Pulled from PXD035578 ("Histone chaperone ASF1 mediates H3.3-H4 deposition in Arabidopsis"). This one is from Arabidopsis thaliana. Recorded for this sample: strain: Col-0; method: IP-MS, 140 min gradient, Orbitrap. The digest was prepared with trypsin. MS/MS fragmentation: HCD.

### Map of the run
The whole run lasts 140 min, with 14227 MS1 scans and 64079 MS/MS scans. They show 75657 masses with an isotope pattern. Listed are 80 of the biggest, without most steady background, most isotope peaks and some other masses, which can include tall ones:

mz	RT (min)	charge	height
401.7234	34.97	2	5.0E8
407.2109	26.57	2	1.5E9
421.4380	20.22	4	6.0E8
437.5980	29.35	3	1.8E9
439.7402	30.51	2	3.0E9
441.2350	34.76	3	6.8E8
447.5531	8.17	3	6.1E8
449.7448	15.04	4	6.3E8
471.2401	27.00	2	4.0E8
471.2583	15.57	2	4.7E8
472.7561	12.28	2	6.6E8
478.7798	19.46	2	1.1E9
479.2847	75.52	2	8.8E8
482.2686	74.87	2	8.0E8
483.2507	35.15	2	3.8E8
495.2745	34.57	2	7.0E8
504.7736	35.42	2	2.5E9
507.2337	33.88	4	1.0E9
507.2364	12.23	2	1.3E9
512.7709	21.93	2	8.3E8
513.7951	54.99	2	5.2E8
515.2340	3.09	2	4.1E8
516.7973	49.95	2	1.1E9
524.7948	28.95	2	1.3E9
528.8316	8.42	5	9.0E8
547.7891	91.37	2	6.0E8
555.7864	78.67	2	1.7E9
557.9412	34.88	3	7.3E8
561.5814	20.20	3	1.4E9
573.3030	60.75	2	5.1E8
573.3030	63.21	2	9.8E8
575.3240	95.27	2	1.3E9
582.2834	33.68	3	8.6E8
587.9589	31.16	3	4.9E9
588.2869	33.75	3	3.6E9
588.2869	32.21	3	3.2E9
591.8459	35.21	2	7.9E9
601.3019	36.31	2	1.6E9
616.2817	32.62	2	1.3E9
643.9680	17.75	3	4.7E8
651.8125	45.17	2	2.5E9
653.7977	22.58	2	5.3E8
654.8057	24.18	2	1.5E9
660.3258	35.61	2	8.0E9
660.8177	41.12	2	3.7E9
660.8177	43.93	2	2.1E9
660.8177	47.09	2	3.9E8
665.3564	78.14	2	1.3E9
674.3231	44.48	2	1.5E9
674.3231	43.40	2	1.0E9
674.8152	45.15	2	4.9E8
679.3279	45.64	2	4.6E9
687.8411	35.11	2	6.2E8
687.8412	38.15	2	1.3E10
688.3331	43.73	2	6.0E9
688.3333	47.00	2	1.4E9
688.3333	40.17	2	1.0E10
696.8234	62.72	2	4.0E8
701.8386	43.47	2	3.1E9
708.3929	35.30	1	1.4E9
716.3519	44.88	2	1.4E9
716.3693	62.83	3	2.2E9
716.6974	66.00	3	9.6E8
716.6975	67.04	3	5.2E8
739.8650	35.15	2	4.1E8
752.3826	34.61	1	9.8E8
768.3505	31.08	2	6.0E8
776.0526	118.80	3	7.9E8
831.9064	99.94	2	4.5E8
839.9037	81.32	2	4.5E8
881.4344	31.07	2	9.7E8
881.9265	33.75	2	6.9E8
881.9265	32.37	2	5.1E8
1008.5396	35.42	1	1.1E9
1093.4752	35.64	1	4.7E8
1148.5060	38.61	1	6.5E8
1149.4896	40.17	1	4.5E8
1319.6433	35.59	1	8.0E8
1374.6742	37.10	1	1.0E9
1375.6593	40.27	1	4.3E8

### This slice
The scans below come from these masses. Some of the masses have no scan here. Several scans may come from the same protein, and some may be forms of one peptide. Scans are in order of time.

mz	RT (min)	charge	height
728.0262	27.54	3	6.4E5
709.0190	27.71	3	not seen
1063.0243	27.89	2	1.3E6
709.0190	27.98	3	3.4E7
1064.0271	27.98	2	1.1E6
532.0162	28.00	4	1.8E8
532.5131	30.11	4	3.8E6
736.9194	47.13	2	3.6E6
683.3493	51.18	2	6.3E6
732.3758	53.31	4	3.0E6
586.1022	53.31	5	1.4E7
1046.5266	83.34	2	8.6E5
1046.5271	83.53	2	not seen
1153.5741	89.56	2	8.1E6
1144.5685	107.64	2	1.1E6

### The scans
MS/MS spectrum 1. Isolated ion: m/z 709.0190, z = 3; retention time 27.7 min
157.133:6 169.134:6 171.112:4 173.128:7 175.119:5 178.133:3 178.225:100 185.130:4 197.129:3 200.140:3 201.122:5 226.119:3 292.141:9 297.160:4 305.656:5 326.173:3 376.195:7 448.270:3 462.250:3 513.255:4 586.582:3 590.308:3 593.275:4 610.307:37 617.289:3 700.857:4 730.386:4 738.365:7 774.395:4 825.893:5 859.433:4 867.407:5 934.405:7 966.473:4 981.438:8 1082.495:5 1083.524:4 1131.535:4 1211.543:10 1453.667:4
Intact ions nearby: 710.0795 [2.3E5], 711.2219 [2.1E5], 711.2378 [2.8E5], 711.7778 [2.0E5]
Call: IAPGHPVEIETNEQPHSNR (high)
Protein: Ubinuclein-1 (UBN1, Q8RX78)
Peak assignments:
157.133  a2
175.119  y1
185.130  b2
226.119  int APG
292.141  int PGH
305.656  y5++
326.173  int PVE
376.195  y3
513.255  y4
593.275  y5-NH3
610.307  y5
738.365  y6
867.407  y7
981.438  y8
1082.495  y9
1211.543  y10
1453.667  y12

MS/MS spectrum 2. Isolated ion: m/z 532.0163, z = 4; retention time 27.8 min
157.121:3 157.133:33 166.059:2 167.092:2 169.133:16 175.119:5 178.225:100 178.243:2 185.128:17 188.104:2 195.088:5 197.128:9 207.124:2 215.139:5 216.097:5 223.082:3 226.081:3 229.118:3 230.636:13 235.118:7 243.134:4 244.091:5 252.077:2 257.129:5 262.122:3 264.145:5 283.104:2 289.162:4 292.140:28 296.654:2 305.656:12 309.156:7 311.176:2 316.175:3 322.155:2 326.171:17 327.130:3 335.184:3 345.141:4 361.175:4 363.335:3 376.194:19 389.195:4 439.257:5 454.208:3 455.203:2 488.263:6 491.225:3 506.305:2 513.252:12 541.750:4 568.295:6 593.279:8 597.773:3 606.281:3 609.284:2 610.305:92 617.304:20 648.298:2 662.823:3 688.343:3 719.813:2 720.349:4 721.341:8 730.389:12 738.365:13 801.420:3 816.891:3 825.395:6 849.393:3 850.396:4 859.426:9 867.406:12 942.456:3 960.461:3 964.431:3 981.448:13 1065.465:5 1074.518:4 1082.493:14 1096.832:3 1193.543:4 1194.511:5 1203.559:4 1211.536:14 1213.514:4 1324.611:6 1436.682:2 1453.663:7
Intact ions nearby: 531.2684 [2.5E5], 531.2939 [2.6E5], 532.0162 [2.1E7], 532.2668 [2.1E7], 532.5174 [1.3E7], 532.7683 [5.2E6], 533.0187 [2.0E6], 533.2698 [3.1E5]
Same neutral mass as scan 1, at another charge and at about the same time. The peaks in common include scan 1's y5, y5++, y6, y7, y8, y9, y10 and y12.
Call: IAPGHPVEIETNEQPHSNR (high)
Protein: Ubinuclein-1 (UBN1, Q8RX78)
Peak assignments:
157.133  a2
167.092  int GH-CO
169.133  int PV-CO
175.119  y1
185.128  b2
188.104  int TN-CO
195.088  int GH
197.128  int PV
207.124  int HP-CO
215.139  int EI-CO
216.097  int TN
226.081  int NE-H2O
229.118  int VE
235.118  int HP
243.134  int EI
244.091  int NE
257.129  y4++
289.162  y2
292.140  int PGH
296.654  y5-H2O++
305.656  y5++
326.171  int PVE
327.130  int ETN-H2O
345.141  int ETN
361.175  y6-NH3++
376.194  y3
389.195  int PGHP
439.257  int PVEI
488.263  int PGHPV
491.225  y8++
513.252  y4
541.750  y9++
568.295  int PVEIE
593.279  y5-NH3
610.305  y5
617.304  int PGHPVE
662.823  y11++
720.349  y6-H2O
721.341  y6-NH3
738.365  y6
801.420  b8
816.891  y14-NH3++
825.395  y14++
849.393  y7-H2O
867.406  y7
964.431  y8-NH3
981.448  y8
1065.465  y9-NH3
1082.493  y9
1194.511  y10-NH3
1211.536  y10
1324.611  y11
1453.663  y12

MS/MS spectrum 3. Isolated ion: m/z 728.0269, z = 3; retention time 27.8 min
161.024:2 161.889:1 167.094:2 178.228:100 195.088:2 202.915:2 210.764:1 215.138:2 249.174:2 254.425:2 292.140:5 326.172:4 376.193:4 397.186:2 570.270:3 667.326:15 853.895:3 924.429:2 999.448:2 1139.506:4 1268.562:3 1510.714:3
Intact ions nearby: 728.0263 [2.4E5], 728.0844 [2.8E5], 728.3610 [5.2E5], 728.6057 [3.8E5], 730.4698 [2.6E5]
Call: IAPGHPVEIETNEQPH[Carbamidomethyl]SNR (low)
Protein: Ubinuclein-1 (UBN1, Q8RX78), if the peptide is right
Peak assignments:
292.140  int PGH
326.172  int PVE
376.193  y3
570.270  y4
667.326  y5
853.895  y14++
924.429  y7
1139.506  y9
1268.562  y10
1510.714  y12

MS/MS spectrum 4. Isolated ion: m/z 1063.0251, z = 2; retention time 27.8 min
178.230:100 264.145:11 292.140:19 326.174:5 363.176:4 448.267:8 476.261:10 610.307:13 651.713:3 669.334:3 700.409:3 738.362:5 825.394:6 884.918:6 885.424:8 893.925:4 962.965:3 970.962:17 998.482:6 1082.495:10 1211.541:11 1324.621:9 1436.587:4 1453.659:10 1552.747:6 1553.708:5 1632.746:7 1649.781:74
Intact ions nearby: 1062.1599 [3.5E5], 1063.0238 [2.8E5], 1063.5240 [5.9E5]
The same neutral mass as scan 2, in a different charge state and at about the same time. Recurring here: scan 2's y5, y6, y9, y10, y11, y12 and y14++.
Call: IAPGHPVEIETNEQPHSNR (high)
Protein: Ubinuclein-1 (UBN1, Q8RX78)
Peak assignments:
292.140  int PGH
363.176  int QPH
448.267  a5
476.261  b5
610.307  y5
738.362  y6
825.394  y14++
884.918  y15-H2O++
885.424  y15-H2O++ 13C
893.925  y15++
970.962  y17++
1082.495  y9
1211.541  y10
1324.621  y11
1453.659  y12
1552.747  y13
1632.746  y14-NH3
1649.781  y14

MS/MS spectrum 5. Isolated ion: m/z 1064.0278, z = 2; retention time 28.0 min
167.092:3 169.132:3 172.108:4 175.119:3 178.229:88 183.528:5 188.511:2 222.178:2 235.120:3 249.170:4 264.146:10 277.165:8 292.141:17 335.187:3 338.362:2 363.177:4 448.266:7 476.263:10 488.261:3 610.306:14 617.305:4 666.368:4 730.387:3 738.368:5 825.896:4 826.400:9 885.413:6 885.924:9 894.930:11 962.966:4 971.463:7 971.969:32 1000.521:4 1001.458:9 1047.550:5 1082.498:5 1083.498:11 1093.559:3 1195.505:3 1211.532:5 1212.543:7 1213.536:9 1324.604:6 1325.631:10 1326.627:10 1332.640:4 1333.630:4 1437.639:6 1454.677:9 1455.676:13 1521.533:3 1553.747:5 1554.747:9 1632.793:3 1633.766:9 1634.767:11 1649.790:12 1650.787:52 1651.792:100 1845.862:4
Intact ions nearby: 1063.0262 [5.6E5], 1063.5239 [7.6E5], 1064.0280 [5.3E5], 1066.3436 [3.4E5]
Call: IAPGHPVEIETNEQPHSNR isolated at M+2 (low) or IAPGHPVEIETN[Deamidated]EQPHSNR isolated at M+1 (very low)
A deamidated peptide is hard to tell from a heavier isotope of the unmodified one.
Protein: Ubinuclein-1 (UBN1, Q8RX78)
Peak assignments under the best match:
175.119  y1
448.266  a5
476.263  b5
610.306  y5
738.368  y6
885.413  y15-NH3++
1082.498  y9
1083.498  y9 13C
1211.532  y10
1212.543  y10 13C
1213.536  y10 13C2
1649.790  y14
1650.787  y14 13C
1651.792  y14 13C2

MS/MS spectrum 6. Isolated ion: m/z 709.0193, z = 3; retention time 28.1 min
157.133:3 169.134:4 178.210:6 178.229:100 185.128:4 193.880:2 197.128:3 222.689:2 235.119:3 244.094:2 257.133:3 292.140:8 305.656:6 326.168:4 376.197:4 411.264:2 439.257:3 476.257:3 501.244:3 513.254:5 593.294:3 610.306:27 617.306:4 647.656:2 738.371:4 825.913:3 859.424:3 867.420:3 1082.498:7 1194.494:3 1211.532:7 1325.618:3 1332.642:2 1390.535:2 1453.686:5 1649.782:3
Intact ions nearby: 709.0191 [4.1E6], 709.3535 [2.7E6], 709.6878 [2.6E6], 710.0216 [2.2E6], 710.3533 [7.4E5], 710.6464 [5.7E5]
The same neutral mass as scan 2, in a different charge state and at about the same time. Recurring here: that scan's y4++, y5, y5++, y6, y7, y9, y10 and y12.
Call: IAPGHPVEIETNEQPHSNR (high)
Protein: Ubinuclein-1 (UBN1, Q8RX78)
Peak assignments:
157.133  a2
185.128  b2
257.133  y4++
292.140  int PGH
305.656  y5++
376.197  y3
439.257  int PVEI
476.257  b5
513.254  y4
610.306  y5
617.306  int PGHPVE
738.371  y6
867.420  y7
1082.498  y9
1194.494  y10-NH3
1211.532  y10
1453.686  y12
1649.782  y14

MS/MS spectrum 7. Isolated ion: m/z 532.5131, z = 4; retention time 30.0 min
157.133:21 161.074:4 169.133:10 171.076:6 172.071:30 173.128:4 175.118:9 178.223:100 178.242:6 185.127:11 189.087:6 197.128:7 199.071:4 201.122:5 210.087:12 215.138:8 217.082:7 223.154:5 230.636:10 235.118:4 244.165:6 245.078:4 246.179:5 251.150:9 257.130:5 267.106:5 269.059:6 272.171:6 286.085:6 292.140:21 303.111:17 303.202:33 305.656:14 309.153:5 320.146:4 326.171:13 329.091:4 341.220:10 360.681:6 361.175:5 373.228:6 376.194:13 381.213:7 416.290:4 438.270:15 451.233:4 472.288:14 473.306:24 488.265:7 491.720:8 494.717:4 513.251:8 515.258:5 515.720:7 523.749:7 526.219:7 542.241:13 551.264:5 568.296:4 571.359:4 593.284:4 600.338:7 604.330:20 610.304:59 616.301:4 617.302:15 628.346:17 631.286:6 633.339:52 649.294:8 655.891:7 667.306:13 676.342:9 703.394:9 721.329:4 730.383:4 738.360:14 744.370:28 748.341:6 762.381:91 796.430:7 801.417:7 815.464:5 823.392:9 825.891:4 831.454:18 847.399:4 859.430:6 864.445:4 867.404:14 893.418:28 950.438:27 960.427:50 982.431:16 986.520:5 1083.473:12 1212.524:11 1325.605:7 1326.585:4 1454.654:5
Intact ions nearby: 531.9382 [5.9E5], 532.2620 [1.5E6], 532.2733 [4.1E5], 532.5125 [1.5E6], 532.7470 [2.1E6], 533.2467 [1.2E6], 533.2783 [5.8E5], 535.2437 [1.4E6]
Call: IAPGHPVEIETN[Deamidated]EQPHSNR isolated at M+1 (fairly high)
Protein: Ubinuclein-1 (UBN1, Q8RX78)
Peak assignments:
157.133  a2
175.118  y1
185.127  b2
257.130  y4++
292.140  int PGH
305.656  y5++
326.171  int PVE
360.681  y6-H2O++
361.175  y6-NH3++
376.194  y3
491.720  y8++
513.251  y4
542.241  y9++
568.296  int PVEIE
593.284  y5-NH3
610.304  y5
617.302  int PGHPVE
721.329  y6-NH3
738.360  y6
801.417  b8
825.891  y14++
867.404  y7
982.431  y8
1083.473  y9
1212.524  y10
1325.605  y11
1454.654  y12

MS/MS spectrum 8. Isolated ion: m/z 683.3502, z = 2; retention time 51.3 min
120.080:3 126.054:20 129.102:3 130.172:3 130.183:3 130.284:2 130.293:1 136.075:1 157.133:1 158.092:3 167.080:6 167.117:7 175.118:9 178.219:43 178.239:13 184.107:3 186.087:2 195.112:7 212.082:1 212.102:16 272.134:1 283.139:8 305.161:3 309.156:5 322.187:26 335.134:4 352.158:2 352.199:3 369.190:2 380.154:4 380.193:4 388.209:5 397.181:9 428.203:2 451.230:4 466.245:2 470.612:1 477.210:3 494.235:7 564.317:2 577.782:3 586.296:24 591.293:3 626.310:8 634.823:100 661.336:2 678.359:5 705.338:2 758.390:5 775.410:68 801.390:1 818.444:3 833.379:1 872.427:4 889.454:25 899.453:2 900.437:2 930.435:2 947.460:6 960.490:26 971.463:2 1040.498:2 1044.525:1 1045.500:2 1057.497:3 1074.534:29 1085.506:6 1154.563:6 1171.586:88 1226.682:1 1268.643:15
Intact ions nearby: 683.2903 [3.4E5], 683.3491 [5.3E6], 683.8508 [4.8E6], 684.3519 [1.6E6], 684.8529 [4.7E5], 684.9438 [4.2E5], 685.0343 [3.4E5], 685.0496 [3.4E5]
Call: PPPNANPNLEFR (high)
Protein: Ubinuclein-1 (UBN1, Q8RX78)
Peak assignments:
120.080  Imm-F
158.092  y1-NH3
167.117  a2
175.118  y1
184.107  int PN-CO
186.087  int NA
195.112  b2
212.102  int PN
283.139  int PNA
305.161  y2-NH3
309.156  int PPN
322.187  y2
380.193  int PPNA
388.209  y6++
397.181  int PNAN
451.230  y3
494.235  int PPNAN
564.317  y4
577.782  y10-NH3++
586.296  y10++
591.293  b6
626.310  y11-NH3++
634.823  y11++
661.336  y5-NH3
678.359  y5
758.390  y6-NH3
775.410  y6
872.427  y7-NH3
889.454  y7
960.490  y8
1074.534  y9
1154.563  y10-NH3
1171.586  y10
1268.643  y11

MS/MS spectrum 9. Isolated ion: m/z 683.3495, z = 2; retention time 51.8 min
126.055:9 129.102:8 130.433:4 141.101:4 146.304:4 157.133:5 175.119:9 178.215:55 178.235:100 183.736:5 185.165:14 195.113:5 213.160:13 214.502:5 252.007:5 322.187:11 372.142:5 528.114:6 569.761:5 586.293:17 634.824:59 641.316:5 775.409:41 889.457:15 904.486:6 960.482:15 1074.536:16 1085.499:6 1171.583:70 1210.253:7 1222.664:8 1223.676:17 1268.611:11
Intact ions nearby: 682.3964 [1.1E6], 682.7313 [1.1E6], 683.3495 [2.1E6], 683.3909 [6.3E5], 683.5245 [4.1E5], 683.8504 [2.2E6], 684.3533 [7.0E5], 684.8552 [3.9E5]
Same precursor as scan 8. Shared peaks include that scan's y2, y6, y7, y8, y9, y10, y10++ and y11++.
Call: PPPNANPNLEFR (high)
Protein: Ubinuclein-1 (UBN1, Q8RX78)
Peak assignments:
175.119  y1
195.113  b2
322.187  y2
586.293  y10++
634.824  y11++
775.409  y6
889.457  y7
960.482  y8
1074.536  y9
1171.583  y10

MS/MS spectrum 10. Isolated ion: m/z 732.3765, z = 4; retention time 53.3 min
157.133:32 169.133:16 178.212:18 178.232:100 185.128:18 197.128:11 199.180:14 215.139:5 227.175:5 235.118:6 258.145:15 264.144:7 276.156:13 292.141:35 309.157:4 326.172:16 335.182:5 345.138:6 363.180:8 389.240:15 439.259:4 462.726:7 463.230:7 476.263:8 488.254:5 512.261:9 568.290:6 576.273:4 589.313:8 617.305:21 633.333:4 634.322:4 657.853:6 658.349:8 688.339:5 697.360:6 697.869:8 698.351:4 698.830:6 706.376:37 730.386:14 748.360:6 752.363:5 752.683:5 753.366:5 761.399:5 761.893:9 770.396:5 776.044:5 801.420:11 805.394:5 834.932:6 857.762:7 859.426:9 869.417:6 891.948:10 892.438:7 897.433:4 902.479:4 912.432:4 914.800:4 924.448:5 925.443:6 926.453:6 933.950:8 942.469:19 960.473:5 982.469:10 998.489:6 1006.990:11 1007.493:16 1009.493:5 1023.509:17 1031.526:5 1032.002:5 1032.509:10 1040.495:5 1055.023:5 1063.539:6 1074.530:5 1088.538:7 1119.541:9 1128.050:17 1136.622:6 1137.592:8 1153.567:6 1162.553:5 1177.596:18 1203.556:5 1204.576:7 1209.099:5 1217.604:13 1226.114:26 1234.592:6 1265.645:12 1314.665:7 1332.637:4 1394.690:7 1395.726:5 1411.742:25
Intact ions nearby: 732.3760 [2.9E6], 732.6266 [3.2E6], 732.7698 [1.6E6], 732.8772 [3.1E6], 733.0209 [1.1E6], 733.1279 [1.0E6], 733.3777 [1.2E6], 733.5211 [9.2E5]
Against scan 2, this peptide measures about 801.44 Da heavier. The peaks in common include scan 2's b2 and b8. Shifted by that mass, divided by the ion's charge: scan 2's y4 to 1314.665 (y11 here), y4++ to 657.853 (y11++ here), y5 to 1411.742 (y12 here), y5++ to 706.376 (y12++ here), y8++ to 891.948 (y15++ here).
Call: IAPGHPVEIETNEQPHSNRFNAVIEK (high)
Protein: Ubinuclein-1 (UBN1, Q8RX78)
Peak assignments:
157.133  a2
185.128  b2
258.145  y2-H2O
276.156  y2
292.141  int PGH
326.172  int PVE
345.138  int ETN
363.180  int QPH
389.240  y3
463.230  int HPVE
476.263  b5
589.313  y10++
617.305  int PGHPVE
657.853  y11++
658.349  y11++ 13C
697.360  y12-H2O++
697.869  y12-NH3++
706.376  y12++
752.363  y19+++
761.399  y13-H2O++
761.893  y13-NH3++
770.396  y13++
801.420  b8
834.932  y14++
891.948  y15++
914.800  y24+++
933.950  y16-NH3++
942.469  y16++
998.489  y17-NH3++
1006.990  y17++
1007.493  y17++ 13C
1055.023  y18-NH3++
1063.539  y18++
1119.541  y19-NH3++
1128.050  y19++
1177.596  y20++
1217.604  y21-NH3++
1226.114  y21++
1314.665  y11
1394.690  y12-NH3
1411.742  y12

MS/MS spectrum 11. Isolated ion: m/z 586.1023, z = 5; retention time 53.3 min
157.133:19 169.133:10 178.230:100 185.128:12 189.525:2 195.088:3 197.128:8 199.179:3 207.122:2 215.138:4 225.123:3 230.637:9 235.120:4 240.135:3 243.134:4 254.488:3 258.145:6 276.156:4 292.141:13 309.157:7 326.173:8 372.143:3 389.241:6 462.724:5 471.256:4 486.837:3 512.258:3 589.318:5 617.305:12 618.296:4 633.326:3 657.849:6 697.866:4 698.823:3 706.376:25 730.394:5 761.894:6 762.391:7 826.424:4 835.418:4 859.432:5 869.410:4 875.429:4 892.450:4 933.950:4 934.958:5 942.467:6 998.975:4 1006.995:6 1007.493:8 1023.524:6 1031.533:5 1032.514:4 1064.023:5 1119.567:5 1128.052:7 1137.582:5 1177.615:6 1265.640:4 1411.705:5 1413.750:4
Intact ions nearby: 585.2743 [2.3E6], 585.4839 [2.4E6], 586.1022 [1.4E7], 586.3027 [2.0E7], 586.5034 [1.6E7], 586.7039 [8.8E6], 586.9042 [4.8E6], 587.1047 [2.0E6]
Same neutral mass as scan 10, at another charge and at about the same time. Recurring here: that scan's y2, y3, y10++, y11++, y12++, y16++, y17++ and y19++.
Call: IAPGHPVEIETNEQPHSNRFNAVIEK (fairly high)
Protein: Ubinuclein-1 (UBN1, Q8RX78)
Peak assignments:
157.133  a2
185.128  b2
258.145  y2-H2O
276.156  y2
292.141  int PGH
326.173  int PVE
389.241  y3
471.256  y12+++
589.318  y10++
617.305  int PGHPVE
657.849  y11++
697.866  y12-NH3++
706.376  y12++
761.894  y13-NH3++
762.391  y13-NH3++ 13C
826.424  y14-NH3++
875.429  b16++
933.950  y16-NH3++
942.467  y16++
1006.995  y17++
1007.493  y17++ 13C
1128.052  y19++
1177.615  y10

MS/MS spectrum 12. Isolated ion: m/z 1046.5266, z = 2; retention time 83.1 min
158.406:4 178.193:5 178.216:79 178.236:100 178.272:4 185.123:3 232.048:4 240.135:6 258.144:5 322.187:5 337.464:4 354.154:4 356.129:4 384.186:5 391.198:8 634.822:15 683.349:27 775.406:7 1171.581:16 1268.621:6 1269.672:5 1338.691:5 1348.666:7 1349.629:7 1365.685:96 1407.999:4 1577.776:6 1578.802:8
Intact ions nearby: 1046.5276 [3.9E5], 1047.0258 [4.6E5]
Against scan 8, this peptide measures about 726.35 Da heavier. The peaks in common include scan 8's y2, y6, y10, y11 and y11++.
Call: GLSASVPDPPPNANPNLEFR (fairly high)
Protein: Ubinuclein-1 (UBN1, Q8RX78)
Peak assignments:
240.135  b3-H2O
258.144  b3
322.187  y2
634.822  y11++
683.349  y12++
775.406  y6
1171.581  y10
1268.621  y11
1348.666  y12-NH3
1365.685  y12
1577.776  y14

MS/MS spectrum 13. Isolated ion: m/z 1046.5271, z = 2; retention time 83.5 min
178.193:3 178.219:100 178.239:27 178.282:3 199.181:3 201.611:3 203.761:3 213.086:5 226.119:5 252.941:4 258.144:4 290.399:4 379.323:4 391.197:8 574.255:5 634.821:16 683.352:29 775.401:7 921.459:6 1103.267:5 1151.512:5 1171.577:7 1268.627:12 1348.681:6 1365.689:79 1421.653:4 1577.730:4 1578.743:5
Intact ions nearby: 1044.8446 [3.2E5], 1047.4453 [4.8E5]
The same precursor as scan 12 and at about the same time. The peaks in common include that scan's b3, y6, y10, y11, y11++, y12 and y12++.
Call: GLSASVPDPPPNANPNLEFR (fairly high)
Protein: Ubinuclein-1 (UBN1, Q8RX78)
Peak assignments:
213.086  int PD
258.144  b3
634.821  y11++
683.352  y12++
775.401  y6
921.459  b10
1171.577  y10
1268.627  y11
1348.681  y12-NH3
1365.689  y12

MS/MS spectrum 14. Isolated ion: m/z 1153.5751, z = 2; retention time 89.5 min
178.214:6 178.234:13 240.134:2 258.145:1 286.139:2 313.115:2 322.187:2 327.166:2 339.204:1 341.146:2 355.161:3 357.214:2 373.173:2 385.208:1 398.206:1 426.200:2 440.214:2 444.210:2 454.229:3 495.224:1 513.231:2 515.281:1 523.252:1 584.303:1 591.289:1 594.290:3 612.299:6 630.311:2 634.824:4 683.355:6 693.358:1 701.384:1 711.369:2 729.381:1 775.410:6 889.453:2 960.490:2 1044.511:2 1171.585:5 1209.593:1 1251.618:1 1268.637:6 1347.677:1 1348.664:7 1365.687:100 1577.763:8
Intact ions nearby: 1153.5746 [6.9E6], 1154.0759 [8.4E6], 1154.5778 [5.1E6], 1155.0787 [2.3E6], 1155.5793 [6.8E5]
Compared with scan 13, this peptide measures about 214.10 Da heavier. Shared peaks include that scan's y6, y10, y11, y11++, y12 and y12++.
Call: VN[Deamidated]GLSASVPDPPPNANPNLEFR (fairly high)
Protein: Ubinuclein-1 (UBN1, Q8RX78)
Peak assignments:
240.134  int GLS-H2O
258.145  int GLS
286.139  int N[Deamidated]GL
322.187  y2
357.214  a4
373.173  int N[Deamidated]GLS
385.208  b4
454.229  b5-H2O
591.289  int PPPNAN
612.299  b7-H2O
630.311  b7
634.824  y11++
683.355  y12++
701.384  a8
711.369  b8-H2O
729.381  b8
775.410  y6
889.453  y7
960.490  y8
1171.585  y10
1251.618  y11-NH3
1268.637  y11
1347.677  y12-H2O
1348.664  y12-NH3
1365.687  y12
1577.763  y14

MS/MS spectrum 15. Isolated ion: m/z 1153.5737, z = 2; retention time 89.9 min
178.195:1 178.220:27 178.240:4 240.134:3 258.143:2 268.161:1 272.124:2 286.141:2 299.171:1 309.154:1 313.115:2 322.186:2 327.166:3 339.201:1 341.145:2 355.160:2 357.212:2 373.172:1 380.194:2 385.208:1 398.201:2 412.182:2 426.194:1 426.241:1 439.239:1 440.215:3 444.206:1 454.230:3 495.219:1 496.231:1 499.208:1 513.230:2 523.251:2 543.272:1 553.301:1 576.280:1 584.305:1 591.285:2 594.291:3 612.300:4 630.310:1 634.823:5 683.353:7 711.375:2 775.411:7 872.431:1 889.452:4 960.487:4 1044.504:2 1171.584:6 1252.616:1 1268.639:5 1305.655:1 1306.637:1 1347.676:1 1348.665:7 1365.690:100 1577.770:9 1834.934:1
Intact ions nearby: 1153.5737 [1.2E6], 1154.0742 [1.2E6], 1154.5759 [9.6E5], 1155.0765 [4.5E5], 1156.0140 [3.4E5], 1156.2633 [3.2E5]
The same precursor as scan 14 and at about the same time. Recurring here: scan 14's y7, y8, y10, y11, y11++, y12, y12++ and y14.
Call: VN[Deamidated]GLSASVPDPPPNANPNLEFR (fairly high)
Protein: Ubinuclein-1 (UBN1, Q8RX78)
Peak assignments:
240.134  int GLS-H2O
258.143  int GLS
272.124  b3
286.141  int N[Deamidated]GL
309.154  int PPN
322.186  y2
357.212  a4
373.172  int N[Deamidated]GLS
380.194  int PPNA
385.208  b4
454.230  b5-H2O
543.272  b6
591.285  int PPPNAN
612.300  b7-H2O
630.310  b7
634.823  y11++
683.353  y12++
775.411  y6
872.431  y7-NH3
889.452  y7
960.487  y8
1171.584  y10
1268.639  y11
1347.676  y12-H2O
1348.665  y12-NH3
1365.690  y12
1577.770  y14

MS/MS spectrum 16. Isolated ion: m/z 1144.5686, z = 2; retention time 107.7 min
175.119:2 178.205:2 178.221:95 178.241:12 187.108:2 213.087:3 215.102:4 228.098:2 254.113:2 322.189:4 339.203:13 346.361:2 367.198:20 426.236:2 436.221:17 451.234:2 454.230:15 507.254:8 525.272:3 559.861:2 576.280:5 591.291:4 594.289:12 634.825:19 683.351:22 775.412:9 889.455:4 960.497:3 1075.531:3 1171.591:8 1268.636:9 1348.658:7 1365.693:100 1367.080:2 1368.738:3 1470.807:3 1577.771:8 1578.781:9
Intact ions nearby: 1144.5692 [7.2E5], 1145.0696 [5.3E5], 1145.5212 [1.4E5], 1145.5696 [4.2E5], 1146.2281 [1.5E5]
Against scan 15, this peptide measures about 18.01 Da lighter. Shared peaks include that scan's y7, y8, y10, y11, y11++, y12, y12++ and y14. Moved by the same mass: that scan's b3 to 254.113, b4 to 367.198, b6 to 525.272.
Call: VN[Ammonia-loss]GLSASVPDPPPNANPNLEFR (medium)
Protein: Ubinuclein-1 (UBN1, Q8RX78), if the peptide is right
Peak assignments:
175.119  y1
187.108  int SV
213.087  int PD
254.113  b3
322.189  y2
339.203  a4
367.198  b4
426.236  a5
436.221  b5-H2O
451.234  y3
454.230  b5
507.254  b6-H2O
525.272  b6
591.291  int PPPNAN
594.289  b7-H2O
634.825  y11++
683.351  y12++
775.412  y6
889.455  y7
960.497  y8
1171.591  y10
1268.636  y11
1348.658  y12-NH3
1365.693  y12
1577.771  y14
1578.781  y14 13C

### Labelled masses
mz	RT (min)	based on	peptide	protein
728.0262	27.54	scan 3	IAPGHPVEIETNEQPH[Carbamidomethyl]SNR (only a guess)	UBN1, if the peptide is right
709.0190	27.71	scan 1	IAPGHPVEIETNEQPHSNR	UBN1
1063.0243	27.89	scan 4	IAPGHPVEIETNEQPHSNR	UBN1
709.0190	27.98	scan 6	IAPGHPVEIETNEQPHSNR	UBN1
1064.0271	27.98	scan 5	IAPGHPVEIETNEQPHSNR isolated at M+2 (uncertain)	UBN1
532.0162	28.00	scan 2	IAPGHPVEIETNEQPHSNR	UBN1
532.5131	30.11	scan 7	IAPGHPVEIETN[Deamidated]EQPHSNR isolated at M+1	UBN1
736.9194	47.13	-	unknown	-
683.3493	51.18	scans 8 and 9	PPPNANPNLEFR	UBN1
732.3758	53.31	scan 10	IAPGHPVEIETNEQPHSNRFNAVIEK	UBN1
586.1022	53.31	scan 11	IAPGHPVEIETNEQPHSNRFNAVIEK	UBN1
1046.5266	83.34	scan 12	GLSASVPDPPPNANPNLEFR	UBN1
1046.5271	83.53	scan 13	GLSASVPDPPPNANPNLEFR	UBN1
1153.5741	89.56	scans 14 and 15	VN[Deamidated]GLSASVPDPPPNANPNLEFR	UBN1
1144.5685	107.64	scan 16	VN[Ammonia-loss]GLSASVPDPPPNANPNLEFR (uncertain)	UBN1, if the peptide is right

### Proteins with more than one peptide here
- Scans 1, 2, 4, 5, 6, 7, 8, 9, 10, 11, 12, 13, 14 and 15: 5 peptides of Ubinuclein-1 (UBN1, Q8RX78). These scans cover residues 56-103 of its 684 residues. Scans 3 and 16 may belong here too.